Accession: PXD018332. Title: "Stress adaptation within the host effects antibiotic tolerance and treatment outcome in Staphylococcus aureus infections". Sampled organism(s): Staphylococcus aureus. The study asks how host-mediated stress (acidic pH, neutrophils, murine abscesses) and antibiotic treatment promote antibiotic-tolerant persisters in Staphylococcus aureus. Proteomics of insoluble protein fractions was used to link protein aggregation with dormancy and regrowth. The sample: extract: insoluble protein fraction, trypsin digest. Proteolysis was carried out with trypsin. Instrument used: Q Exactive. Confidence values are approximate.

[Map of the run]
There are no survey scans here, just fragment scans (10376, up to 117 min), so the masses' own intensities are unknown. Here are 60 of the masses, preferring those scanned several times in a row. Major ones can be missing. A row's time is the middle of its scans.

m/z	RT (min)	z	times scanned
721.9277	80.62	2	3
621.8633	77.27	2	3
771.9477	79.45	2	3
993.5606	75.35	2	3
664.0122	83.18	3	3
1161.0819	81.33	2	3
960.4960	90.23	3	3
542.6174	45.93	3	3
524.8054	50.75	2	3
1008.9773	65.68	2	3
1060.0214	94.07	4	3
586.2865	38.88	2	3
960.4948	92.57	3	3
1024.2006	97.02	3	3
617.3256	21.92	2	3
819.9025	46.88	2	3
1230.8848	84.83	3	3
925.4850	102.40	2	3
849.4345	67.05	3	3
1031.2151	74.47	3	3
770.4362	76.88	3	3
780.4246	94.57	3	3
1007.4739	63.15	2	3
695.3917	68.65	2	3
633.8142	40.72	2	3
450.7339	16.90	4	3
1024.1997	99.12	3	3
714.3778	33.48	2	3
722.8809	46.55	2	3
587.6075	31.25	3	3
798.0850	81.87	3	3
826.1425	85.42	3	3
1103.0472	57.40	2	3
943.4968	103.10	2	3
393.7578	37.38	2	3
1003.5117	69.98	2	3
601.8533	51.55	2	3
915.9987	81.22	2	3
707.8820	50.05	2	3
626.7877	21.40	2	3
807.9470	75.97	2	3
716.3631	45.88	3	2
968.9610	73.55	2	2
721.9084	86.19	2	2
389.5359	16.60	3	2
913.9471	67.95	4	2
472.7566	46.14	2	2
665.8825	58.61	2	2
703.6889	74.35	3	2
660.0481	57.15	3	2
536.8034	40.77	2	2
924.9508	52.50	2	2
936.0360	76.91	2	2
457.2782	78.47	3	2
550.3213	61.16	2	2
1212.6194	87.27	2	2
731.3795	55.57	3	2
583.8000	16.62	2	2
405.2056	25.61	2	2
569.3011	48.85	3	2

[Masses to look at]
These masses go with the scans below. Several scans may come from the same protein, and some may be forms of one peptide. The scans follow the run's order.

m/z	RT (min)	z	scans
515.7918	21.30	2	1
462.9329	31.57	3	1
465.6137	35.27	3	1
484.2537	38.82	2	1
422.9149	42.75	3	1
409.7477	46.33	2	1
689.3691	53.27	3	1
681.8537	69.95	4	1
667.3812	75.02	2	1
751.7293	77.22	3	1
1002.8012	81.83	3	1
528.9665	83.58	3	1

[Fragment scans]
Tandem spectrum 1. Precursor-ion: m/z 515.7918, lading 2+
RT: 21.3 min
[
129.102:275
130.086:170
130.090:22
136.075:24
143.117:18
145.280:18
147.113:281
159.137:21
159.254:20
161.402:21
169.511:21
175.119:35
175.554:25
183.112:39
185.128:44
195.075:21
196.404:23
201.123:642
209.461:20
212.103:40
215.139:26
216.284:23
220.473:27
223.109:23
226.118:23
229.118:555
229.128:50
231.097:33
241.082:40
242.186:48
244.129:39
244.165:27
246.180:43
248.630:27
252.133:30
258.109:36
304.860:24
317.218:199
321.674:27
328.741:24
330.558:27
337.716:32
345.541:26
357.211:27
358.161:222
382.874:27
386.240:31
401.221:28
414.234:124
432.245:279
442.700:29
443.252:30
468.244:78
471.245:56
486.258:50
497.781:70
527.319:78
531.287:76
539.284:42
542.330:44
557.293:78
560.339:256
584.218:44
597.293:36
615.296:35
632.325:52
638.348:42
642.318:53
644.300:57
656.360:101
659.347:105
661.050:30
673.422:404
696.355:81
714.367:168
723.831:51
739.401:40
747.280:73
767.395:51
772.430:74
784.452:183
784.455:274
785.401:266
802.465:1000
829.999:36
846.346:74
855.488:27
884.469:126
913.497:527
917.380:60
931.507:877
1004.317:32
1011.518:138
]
Candidate: VEELKDAVK
Confidence: very strong
Other possibilities: none found
Fragment assignments: 802.465: y_7 | 931.507: y_8 | 201.123: a_2 | 229.118: b_2 | 913.497: y_8-H2O | 673.422: y_6 | 147.113: y_1 | 432.245: y_4 | 129.102: y_1-H2O | 784.455: y_7-H2O | 785.401: b_7 | 560.339: y_5 | 358.161: b_3 | 317.218: y_3 | 130.086: y_1-NH3 | 714.367: b_6 | 884.469: b_8 | 414.234: y_4-H2O | 696.355: b_6-H2O | 471.245: b_4 | 767.395: b_7-H2O | 486.258: ELKD internal | 242.186: LK internal | 542.330: y_5-H2O | 246.180: y_2 | 244.129: KD internal | 443.252: a_4 | 357.211: LKD internal

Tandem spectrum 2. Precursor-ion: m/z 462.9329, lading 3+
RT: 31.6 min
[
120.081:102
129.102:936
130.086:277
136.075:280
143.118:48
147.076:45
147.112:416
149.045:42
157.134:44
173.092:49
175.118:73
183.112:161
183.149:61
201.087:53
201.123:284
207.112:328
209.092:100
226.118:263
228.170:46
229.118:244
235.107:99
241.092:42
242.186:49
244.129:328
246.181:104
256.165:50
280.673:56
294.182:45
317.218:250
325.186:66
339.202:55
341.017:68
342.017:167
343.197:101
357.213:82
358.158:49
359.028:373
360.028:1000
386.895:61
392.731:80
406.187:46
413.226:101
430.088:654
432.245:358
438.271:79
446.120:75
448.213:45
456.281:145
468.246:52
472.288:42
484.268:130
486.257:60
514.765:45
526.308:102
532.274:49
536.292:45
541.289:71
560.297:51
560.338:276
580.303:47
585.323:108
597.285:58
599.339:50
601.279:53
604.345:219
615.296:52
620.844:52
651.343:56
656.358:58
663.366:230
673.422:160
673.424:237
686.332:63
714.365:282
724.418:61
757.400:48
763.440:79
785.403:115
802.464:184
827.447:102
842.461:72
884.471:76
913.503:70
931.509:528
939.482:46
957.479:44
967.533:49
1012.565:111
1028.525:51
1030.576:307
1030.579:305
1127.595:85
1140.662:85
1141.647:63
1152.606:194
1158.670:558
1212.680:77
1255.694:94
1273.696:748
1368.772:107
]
Compared with scan 1, the neutral mass is about 356.21 Da heavier. Shared peaks include scan 1's y_1, y_2, y_3, y_4, y_5, y_6, y_7 and y_8. Moved by the same mass: that scan's b_2 to 585.323 (b_5 here), b_3 to 714.365 (b_6 here), b_4 to 827.447 (b_7 here).
Candidate: LDKVEELKDAVK
Confidence: very strong
Other possibilities: none found
Fragment assignments: 129.102: y_1-H2O | 1273.696: y_11 | 1158.670: y_10 | 931.509: y_8 | 147.112: y_1 | 432.245: y_4 | 244.129: DK internal | 1030.579: y_9 | 201.123: a_2 | 714.365: b_6 | 130.086: y_1-NH3 | 560.338: y_5 | 317.218: y_3 | 229.118: b_2 | 673.424: y_6 | 802.464: y_7 | 456.281: b_4 | 1012.565: y_9-H2O | 585.323: b_5 | 246.181: y_2 | 827.447: b_7 | 343.197: DKV internal | 1255.694: y_11-H2O | 1140.662: y_10-H2O | 357.213: b_3 | 392.731: y_7-H2O++ | 438.271: b_4-H2O | 913.503: y_8-H2O | 1141.647: y_10-NH3 | 386.895: y_10+++ | 486.257: KVEE internal | 280.673: y_5++ | 339.202: b_3-H2O | 620.844: b_11++ | 358.158: VEE internal | 242.186: LK internal | 228.170: y_2-H2O

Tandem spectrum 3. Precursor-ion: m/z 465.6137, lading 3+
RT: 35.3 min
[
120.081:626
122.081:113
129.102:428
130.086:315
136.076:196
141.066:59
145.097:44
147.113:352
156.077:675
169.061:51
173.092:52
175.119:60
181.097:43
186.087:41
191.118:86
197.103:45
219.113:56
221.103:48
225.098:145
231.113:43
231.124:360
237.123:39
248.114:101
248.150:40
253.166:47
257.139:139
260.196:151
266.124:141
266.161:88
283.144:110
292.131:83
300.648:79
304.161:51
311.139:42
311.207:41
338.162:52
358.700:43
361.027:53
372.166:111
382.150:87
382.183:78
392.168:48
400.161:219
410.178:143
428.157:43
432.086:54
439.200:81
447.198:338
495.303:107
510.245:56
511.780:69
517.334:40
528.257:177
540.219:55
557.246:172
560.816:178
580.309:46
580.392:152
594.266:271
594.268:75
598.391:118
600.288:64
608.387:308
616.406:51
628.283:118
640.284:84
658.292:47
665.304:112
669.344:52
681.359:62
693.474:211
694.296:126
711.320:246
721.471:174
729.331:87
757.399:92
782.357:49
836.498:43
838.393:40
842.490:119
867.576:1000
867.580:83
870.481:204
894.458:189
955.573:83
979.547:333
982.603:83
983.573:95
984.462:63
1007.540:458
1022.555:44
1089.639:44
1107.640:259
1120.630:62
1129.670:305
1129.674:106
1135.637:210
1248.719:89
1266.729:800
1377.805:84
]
Candidate: KHFDLRPAGIIK
Confidence: very strong
Other possibilities: none found
Fragment assignments: 867.576: y_8 | 1266.729: y_11 | 120.081: imm. F | 129.102: y_1-H2O | 147.113: y_1 | 130.086: y_1-NH3 | 1107.640: a_10 | 400.161: HFD internal | 1135.637: b_10 | 528.257: b_4 | 260.196: y_2 | 598.391: y_6 | 1129.674: y_10 | 1248.719: b_11 | 266.161: b_2 | 982.603: y_9 | 511.780: b_9++ | 510.245: b_4-H2O | 1022.555: b_9 | 248.150: b_2-H2O

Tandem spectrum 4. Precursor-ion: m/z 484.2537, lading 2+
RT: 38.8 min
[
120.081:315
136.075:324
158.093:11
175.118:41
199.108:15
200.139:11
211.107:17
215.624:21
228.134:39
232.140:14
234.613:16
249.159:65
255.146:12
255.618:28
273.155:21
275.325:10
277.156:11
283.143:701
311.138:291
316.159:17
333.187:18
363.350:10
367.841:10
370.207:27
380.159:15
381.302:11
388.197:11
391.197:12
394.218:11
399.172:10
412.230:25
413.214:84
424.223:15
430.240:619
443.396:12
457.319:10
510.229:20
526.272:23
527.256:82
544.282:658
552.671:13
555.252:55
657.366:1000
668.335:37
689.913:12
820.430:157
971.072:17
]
Candidate: FYINPTGR
Confidence: very strong
Other possibilities: none found
Fragment assignments: 657.366: y_6 | 283.143: a_2 | 544.282: y_5 | 430.240: y_4 | 136.075: imm. Y | 120.081: imm. F | 311.138: b_2 | 820.430: y_7 | 413.214: y_4-NH3 | 527.256: y_5-NH3 | 249.159: YI-CO internal | 175.118: y_1 | 228.134: IN internal | 412.230: y_4-H2O | 526.272: y_5-H2O | 215.624: y_4++ | 333.187: y_3 | 316.159: y_3-NH3 | 424.223: b_3 | 199.108: PT internal | 232.140: y_2 | 391.197: YIN internal | 200.139: IN-CO internal | 158.093: y_1-NH3 | 277.156: YI internal

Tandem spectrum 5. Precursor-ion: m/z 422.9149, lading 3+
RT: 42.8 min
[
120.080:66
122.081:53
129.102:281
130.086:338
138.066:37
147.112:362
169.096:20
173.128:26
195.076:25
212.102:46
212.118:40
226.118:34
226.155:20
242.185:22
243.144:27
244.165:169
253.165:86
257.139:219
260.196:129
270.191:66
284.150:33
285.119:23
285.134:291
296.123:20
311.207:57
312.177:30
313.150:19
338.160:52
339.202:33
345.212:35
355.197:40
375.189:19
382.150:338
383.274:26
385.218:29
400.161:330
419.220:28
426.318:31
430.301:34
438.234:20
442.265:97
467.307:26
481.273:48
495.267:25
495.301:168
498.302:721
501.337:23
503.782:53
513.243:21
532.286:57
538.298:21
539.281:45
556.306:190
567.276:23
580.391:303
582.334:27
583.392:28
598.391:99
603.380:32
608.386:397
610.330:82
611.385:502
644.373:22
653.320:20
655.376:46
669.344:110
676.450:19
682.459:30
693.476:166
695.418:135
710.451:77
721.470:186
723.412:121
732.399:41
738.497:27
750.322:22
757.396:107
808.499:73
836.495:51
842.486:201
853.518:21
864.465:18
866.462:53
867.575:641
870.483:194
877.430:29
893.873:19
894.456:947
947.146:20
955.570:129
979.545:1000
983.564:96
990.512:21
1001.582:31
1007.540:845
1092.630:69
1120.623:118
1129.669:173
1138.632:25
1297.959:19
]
Against scan 3, this peptide measures about 128.10 Da lighter. Shared peaks include scan 3's y_1, y_2, y_6, y_8 and y_10. Moved by the same mass: that scan's b_4 to 400.161 (b_3 here), b_9 to 894.456 (b_8 here), b_10 to 1007.540 (b_9 here), b_11 to 1120.623 (b_10 here).
Candidate: HFDLRPAGIIK
Confidence: very strong
Other possibilities: none found
Fragment assignments: 979.545: a_9 | 894.456: b_8 | 1007.540: b_9 | 867.575: y_8 | 147.112: y_1 | 130.086: y_1-NH3 | 382.150: b_3-H2O | 400.161: b_3 | 285.134: b_2 | 129.102: y_1-H2O | 257.139: a_2 | 1129.669: y_10 | 260.196: y_2 | 1120.623: b_10 | 669.344: b_5 | 598.391: y_6 | 1092.630: a_10 | 270.191: LR internal | 120.080: imm. F | 532.286: FDLR internal | 866.462: a_8 | 226.118: PAG internal | 430.301: y_4 | 339.202: PAGI internal | 385.218: DLR internal | 877.430: b_8-NH3 | 419.220: b_7++ | 495.267: b_9-H2O++ | 501.337: y_5 | 242.185: y_2-H2O | 513.243: b_4 | 990.512: b_9-NH3 | 169.096: PA internal | 375.189: b_6-NH3++

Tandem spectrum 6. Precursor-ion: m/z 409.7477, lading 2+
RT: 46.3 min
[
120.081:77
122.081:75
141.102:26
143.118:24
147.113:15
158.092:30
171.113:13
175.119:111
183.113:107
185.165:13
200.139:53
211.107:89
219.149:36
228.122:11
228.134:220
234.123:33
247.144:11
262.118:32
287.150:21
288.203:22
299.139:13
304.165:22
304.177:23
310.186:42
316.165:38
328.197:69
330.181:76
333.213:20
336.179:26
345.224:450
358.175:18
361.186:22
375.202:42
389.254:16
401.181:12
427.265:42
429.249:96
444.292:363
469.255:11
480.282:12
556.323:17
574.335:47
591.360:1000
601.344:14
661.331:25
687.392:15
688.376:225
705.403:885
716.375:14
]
Candidate: INFVGIR
Confidence: very strong
Other possibilities: none found
Fragment assignments: 591.360: y_5 | 705.403: y_6 | 345.224: y_3 | 444.292: y_4 | 688.376: y_6-NH3 | 228.134: b_2 | 175.119: y_1 | 211.107: b_2-NH3 | 120.081: imm. F | 328.197: y_3-NH3 | 200.139: a_2 | 574.335: y_5-NH3 | 427.265: y_4-NH3 | 375.202: b_3 | 219.149: FV-CO internal | 234.123: NF-CO internal | 262.118: NF internal | 158.092: y_1-NH3 | 143.118: GI-CO internal | 304.165: FVG internal | 361.186: NFV internal | 288.203: y_2 | 358.175: b_3-NH3 | 171.113: GI internal | 247.144: FV internal

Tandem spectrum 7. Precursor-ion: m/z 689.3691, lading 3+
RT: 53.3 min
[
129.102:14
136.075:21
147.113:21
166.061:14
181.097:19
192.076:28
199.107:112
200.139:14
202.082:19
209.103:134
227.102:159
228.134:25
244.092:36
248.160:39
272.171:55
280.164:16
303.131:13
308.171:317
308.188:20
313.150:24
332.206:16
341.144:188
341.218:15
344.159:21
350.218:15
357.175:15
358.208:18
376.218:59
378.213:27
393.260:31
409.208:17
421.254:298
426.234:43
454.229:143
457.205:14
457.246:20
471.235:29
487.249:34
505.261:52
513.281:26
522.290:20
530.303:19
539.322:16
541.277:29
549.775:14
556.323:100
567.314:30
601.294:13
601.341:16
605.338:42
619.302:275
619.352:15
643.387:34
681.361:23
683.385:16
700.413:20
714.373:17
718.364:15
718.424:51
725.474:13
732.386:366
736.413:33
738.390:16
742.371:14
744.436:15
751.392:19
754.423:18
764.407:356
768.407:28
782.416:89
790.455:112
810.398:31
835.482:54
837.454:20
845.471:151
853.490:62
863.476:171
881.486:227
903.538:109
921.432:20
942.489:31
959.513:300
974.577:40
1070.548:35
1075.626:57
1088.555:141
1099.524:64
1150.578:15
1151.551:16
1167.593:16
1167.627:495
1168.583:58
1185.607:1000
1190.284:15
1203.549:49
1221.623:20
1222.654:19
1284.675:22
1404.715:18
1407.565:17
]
Candidate: AHVIYPTVPENLINEQTK
Confidence: very strong
Other possibilities: none found
Fragment assignments: 1185.607: y_10 | 732.386: y_6 | 764.407: b_7-H2O | 308.171: b_3 | 959.513: y_8 | 421.254: b_4 | 619.302: y_5 | 881.486: b_8 | 341.144: PEN internal | 863.476: b_8-H2O | 227.102: PE internal | 845.471: y_7 | 454.229: PENL internal | 1088.555: y_9 | 209.103: b_2 | 199.107: PT internal | 782.416: b_7 | 853.490: a_8 | 376.218: y_3 | 1168.583: y_10-NH3 | 505.261: y_4 | 248.160: y_2 | 244.092: EN internal | 1070.548: y_9-H2O | 487.249: y_4-H2O | 393.260: a_4 | 942.489: y_8-NH3 | 567.314: PENLI internal | 513.281: HVIY internal | 228.134: NL internal | 1284.675: y_11 | 136.075: imm. Y | 147.113: y_1 | 1221.623: b_11 | 181.097: PT-H2O internal | 754.423: a_7 | 358.208: y_3-H2O | 714.373: y_6-H2O | 1167.593: y_10-H2O | 357.175: ENL internal | 341.218: NLI internal | 350.218: HVI internal | 129.102: y_1-H2O | 200.139: NL-CO internal | 601.294: y_5-H2O
Probably co-isolated: SNTTAIFINQIR, 2+, precursor 689.38. Ions: 202.082: b_2 | 303.131: b_3 | 530.303: y_4 | 643.387: y_5 | 790.455: y_6 | 903.538: y_7 | 974.577: y_8 | 1075.626: y_9

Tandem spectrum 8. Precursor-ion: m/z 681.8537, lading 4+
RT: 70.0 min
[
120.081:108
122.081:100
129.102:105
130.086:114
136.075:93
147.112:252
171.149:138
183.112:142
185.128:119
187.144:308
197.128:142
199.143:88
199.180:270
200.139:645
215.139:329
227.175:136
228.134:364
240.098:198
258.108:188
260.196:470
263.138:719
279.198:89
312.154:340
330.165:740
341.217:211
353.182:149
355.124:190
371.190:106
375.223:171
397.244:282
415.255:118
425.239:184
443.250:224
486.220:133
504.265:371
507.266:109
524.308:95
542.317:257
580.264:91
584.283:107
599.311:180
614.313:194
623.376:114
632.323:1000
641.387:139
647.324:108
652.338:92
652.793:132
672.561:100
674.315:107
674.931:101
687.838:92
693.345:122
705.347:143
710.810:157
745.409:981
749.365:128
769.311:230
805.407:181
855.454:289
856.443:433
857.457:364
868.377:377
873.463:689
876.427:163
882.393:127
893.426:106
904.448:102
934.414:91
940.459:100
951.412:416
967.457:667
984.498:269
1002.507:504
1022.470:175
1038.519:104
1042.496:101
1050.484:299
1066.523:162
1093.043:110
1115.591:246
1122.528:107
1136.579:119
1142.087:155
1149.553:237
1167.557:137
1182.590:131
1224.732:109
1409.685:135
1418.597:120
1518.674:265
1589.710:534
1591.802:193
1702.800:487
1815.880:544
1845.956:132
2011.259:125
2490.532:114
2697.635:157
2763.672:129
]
Candidate: IDTIVVSTQHAEDVTLEQIQEDIK
Confidence: strong
Other possibilities: none found
Fragment assignments: 632.323: y_5 | 745.409: y_6 | 330.165: b_3 | 873.463: y_7 | 1002.507: y_8 | 260.196: y_2 | 856.443: y_7-NH3 | 504.265: y_4 | 312.154: b_3-H2O | 855.454: y_7-H2O | 984.498: y_8-H2O | 542.317: b_5 | 147.112: y_1 | 1115.591: y_9 | 443.250: b_4 | 614.313: y_5-H2O | 1591.802: b_15-H2O | 425.239: b_4-H2O | 805.407: b_15++ | 375.223: y_3 | 353.182: LEQ-H2O internal | 705.347: b_13++ | 641.387: b_6 | 1409.685: b_13 | 486.220: IQED internal | 415.255: a_4 | 130.086: y_1-NH3 | 623.376: b_6-H2O | 371.190: LEQ internal | 129.102: y_1-H2O | 1038.519: b_19-NH3++ | 524.308: b_5-H2O

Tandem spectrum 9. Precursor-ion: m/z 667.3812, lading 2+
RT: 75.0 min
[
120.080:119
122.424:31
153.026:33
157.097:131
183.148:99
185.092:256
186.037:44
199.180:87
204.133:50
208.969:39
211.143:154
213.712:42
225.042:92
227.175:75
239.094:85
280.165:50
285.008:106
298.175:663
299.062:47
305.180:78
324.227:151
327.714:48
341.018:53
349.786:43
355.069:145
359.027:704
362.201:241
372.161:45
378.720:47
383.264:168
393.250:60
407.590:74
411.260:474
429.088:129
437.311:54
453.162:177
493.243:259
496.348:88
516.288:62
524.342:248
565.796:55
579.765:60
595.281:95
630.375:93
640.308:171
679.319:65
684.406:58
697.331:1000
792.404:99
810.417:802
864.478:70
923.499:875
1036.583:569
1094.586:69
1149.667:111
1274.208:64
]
Candidate: SPIILIGFMGTGK
Confidence: very strong
Other possibilities: none found
Fragment assignments: 697.331: y_7 | 923.499: y_9 | 810.417: y_8 | 298.175: b_3 | 1036.583: y_10 | 411.260: b_4 | 493.243: y_5 | 185.092: b_2 | 524.342: b_5 | 362.201: y_4 | 640.308: y_6 | 383.264: a_4 | 211.143: PI internal | 324.227: PII internal | 157.097: a_2 | 120.080: imm. F | 1149.667: y_11 | 183.148: PI-CO internal | 792.404: y_8-H2O | 496.348: a_5 | 199.180: II-CO internal | 305.180: y_3 | 227.175: II internal | 679.319: y_7-H2O | 393.250: b_4-H2O | 437.311: PIIL internal | 280.165: b_3-H2O | 204.133: y_2

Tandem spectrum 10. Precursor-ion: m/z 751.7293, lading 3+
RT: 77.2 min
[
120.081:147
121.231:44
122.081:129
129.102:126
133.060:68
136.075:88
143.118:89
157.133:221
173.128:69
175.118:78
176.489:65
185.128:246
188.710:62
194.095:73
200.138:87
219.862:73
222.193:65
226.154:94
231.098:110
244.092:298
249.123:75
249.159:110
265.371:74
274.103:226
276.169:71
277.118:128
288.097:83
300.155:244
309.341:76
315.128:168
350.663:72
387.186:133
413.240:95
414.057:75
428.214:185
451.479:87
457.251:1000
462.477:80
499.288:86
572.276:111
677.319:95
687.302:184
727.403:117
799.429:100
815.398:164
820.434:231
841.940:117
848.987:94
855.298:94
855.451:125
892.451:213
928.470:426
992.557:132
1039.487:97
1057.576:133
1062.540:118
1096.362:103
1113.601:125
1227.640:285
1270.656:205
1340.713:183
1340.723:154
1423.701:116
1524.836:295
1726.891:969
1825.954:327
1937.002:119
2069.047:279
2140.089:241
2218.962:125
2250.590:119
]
Candidate: IADQVSDAILDAILKDDPNAR
Confidence: very strong
Other possibilities: none found
Fragment assignments: 457.251: y_4 | 1726.891: y_16 | 1825.954: y_17 | 244.092: DQ internal | 1524.836: y_14 | 1227.640: y_11 | 2069.047: y_19 | 185.128: b_2 | 300.155: b_3 | 2140.089: y_20 | 820.434: y_15++ | 274.103: SDA internal | 157.133: a_2 | 428.214: b_4 | 687.302: y_6 | 1340.713: y_12 | 315.128: ADQ internal | 815.398: y_7 | 387.186: SDAI internal | 1937.002: y_18-NH3 | 727.403: y_13++ | 572.276: y_5 | 413.240: DAIL internal | 175.118: y_1

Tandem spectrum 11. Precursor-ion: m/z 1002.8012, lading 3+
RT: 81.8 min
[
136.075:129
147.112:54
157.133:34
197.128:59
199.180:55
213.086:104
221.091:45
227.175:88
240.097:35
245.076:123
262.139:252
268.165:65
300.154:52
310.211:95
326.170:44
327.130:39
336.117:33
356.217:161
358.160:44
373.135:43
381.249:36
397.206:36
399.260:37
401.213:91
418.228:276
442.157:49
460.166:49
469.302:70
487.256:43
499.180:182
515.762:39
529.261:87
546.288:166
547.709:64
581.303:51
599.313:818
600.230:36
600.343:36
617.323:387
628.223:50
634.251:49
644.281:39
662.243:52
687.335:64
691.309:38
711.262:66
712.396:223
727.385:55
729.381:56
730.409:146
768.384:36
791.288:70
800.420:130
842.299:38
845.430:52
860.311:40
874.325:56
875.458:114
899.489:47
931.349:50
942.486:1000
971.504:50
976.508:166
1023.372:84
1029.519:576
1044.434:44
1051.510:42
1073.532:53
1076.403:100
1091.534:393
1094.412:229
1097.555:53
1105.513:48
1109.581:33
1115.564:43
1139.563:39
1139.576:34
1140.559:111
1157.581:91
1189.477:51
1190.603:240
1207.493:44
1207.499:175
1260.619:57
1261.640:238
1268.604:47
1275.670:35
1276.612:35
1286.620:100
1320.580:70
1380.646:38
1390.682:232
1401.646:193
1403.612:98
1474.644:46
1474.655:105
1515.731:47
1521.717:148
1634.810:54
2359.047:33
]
Candidate: YGYDYETMAILTAIDEQSPDIAQGVDK
Confidence: very strong
Other possibilities: none found
Fragment assignments: 942.486: y_9 | 599.313: y_6-H2O | 1029.519: y_10 | 617.323: y_6 | 418.228: y_4 | 262.139: y_2 | 1094.412: b_9 | 712.396: y_7-H2O | 1401.646: y_13 | 499.180: b_4 | 1207.499: b_10 | 546.288: y_5 | 730.409: y_7 | 136.075: imm. Y | 245.076: DE internal | 1140.559: y_11-NH3 | 1474.655: b_13-H2O | 213.086: PD internal | 1076.403: b_9-H2O | 1286.620: y_12 | 1403.612: b_12-H2O | 1157.581: y_11 | 227.175: IL internal | 529.261: y_5-NH3 | 1023.372: b_8 | 1320.580: b_11 | 791.288: b_6 | 874.325: b_7-H2O | 199.180: IL-CO internal | 147.112: y_1 | 662.243: b_5 | 300.154: AID internal | 845.430: y_8 | 1189.477: b_10-H2O | 442.157: YDY internal | 460.166: DEQS internal | 634.251: a_5 | 1268.604: y_12-H2O | 221.091: b_2 | 358.160: IDE internal | 326.170: PDI internal | 373.135: DEQ internal | 1139.563: y_11-H2O | 399.260: AILT internal | 397.206: PDIA internal | 336.117: GYD internal

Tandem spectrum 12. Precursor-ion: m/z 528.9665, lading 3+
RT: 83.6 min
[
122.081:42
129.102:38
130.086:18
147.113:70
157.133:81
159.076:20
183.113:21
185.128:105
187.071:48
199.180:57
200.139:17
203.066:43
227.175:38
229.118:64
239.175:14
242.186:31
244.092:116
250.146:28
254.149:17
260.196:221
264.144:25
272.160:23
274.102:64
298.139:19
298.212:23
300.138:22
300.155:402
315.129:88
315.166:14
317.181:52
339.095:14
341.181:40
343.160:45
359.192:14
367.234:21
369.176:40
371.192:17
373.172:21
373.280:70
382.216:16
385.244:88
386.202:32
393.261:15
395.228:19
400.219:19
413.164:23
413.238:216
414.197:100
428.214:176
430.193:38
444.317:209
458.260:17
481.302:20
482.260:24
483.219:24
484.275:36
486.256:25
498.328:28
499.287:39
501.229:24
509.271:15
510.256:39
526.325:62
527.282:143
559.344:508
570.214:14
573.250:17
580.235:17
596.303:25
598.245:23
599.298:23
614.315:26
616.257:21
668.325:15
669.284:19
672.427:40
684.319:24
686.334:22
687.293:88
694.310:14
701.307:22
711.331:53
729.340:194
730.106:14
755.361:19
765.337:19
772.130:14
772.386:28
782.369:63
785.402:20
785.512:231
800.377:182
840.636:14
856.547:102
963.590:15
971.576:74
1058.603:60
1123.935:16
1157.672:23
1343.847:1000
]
Compared with scan 10, the neutral mass is about 668.29 Da lighter. Shared peaks include that scan's b_2, b_3 and b_4. Moved by the same mass, divided by the ion's charge: that scan's y_7 to 147.113 (y_1 here), y_11 to 559.344 (y_5 here), y_12 to 672.427 (y_6 here), y_13++ to 393.261 (y_7++ here), y_14 to 856.547 (y_8 here).
Candidate: IADQVSDAILDAILK
Confidence: very strong
Other possibilities: none found
Fragment assignments: 559.344: y_5 | 300.155: b_3 | 785.512: y_7 | 260.196: y_2 | 413.238: DAIL internal | 444.317: y_4 | 729.340: b_7 | 800.377: b_8 | 428.214: b_4 | 527.282: b_5 | 244.092: DQ internal | 185.128: b_2 | 856.547: y_8 | 414.197: ADQV internal | 315.129: ADQ internal | 157.133: a_2 | 971.576: y_9 | 373.280: y_3 | 147.113: y_1 | 229.118: LD internal | 274.102: SDA internal | 782.369: b_8-H2O | 1058.603: y_10 | 199.180: IL-CO internal | 711.331: b_7-H2O | 187.071: AD internal | 343.160: DQV internal | 203.066: SD internal | 672.427: y_6 | 510.256: b_5-NH3 | 499.287: a_5 | 430.193: DQVS internal | 227.175: IL internal | 129.102: y_1-H2O | 242.186: y_2-H2O | 772.386: a_8 | 614.315: b_6 | 596.303: b_6-H2O | 272.160: a_3 | 298.212: AIL internal | 1157.672: y_11 | 373.172: VSDA internal | 159.076: AD-CO internal | 400.219: a_4 | 130.086: y_1-NH3 | 393.261: y_7++ | 509.271: b_5-H2O | 315.166: QVS internal

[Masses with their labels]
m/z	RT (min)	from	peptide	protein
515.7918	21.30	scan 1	VEELKDAVK	metK
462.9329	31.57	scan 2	LDKVEELKDAVK	metK
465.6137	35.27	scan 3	KHFDLRPAGIIK	metK
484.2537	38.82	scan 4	FYINPTGR	metK
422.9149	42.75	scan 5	HFDLRPAGIIK	metK
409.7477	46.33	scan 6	INFVGIR	nadE
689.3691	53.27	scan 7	AHVIYPTVPENLINEQTK	metK
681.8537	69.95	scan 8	IDTIVVSTQHAEDVTLEQIQEDIK	metK
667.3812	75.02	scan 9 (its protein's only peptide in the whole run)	SPIILIGFMGTGK	aroK (rests on one peptide)
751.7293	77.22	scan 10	IADQVSDAILDAILKDDPNAR	metK
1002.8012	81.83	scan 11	YGYDYETMAILTAIDEQSPDIAQGVDK	metK
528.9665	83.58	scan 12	IADQVSDAILDAILK	metK

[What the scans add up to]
- Scans 1, 2, 3, 4, 5, 7, 8, 10, 11 and 12: 10 peptides of S-adenosylmethionine synthase (metK, P50307). These scans cover residues 21-41, 85-111, 194-243, 345-356 and 386-397 of its 397 residues.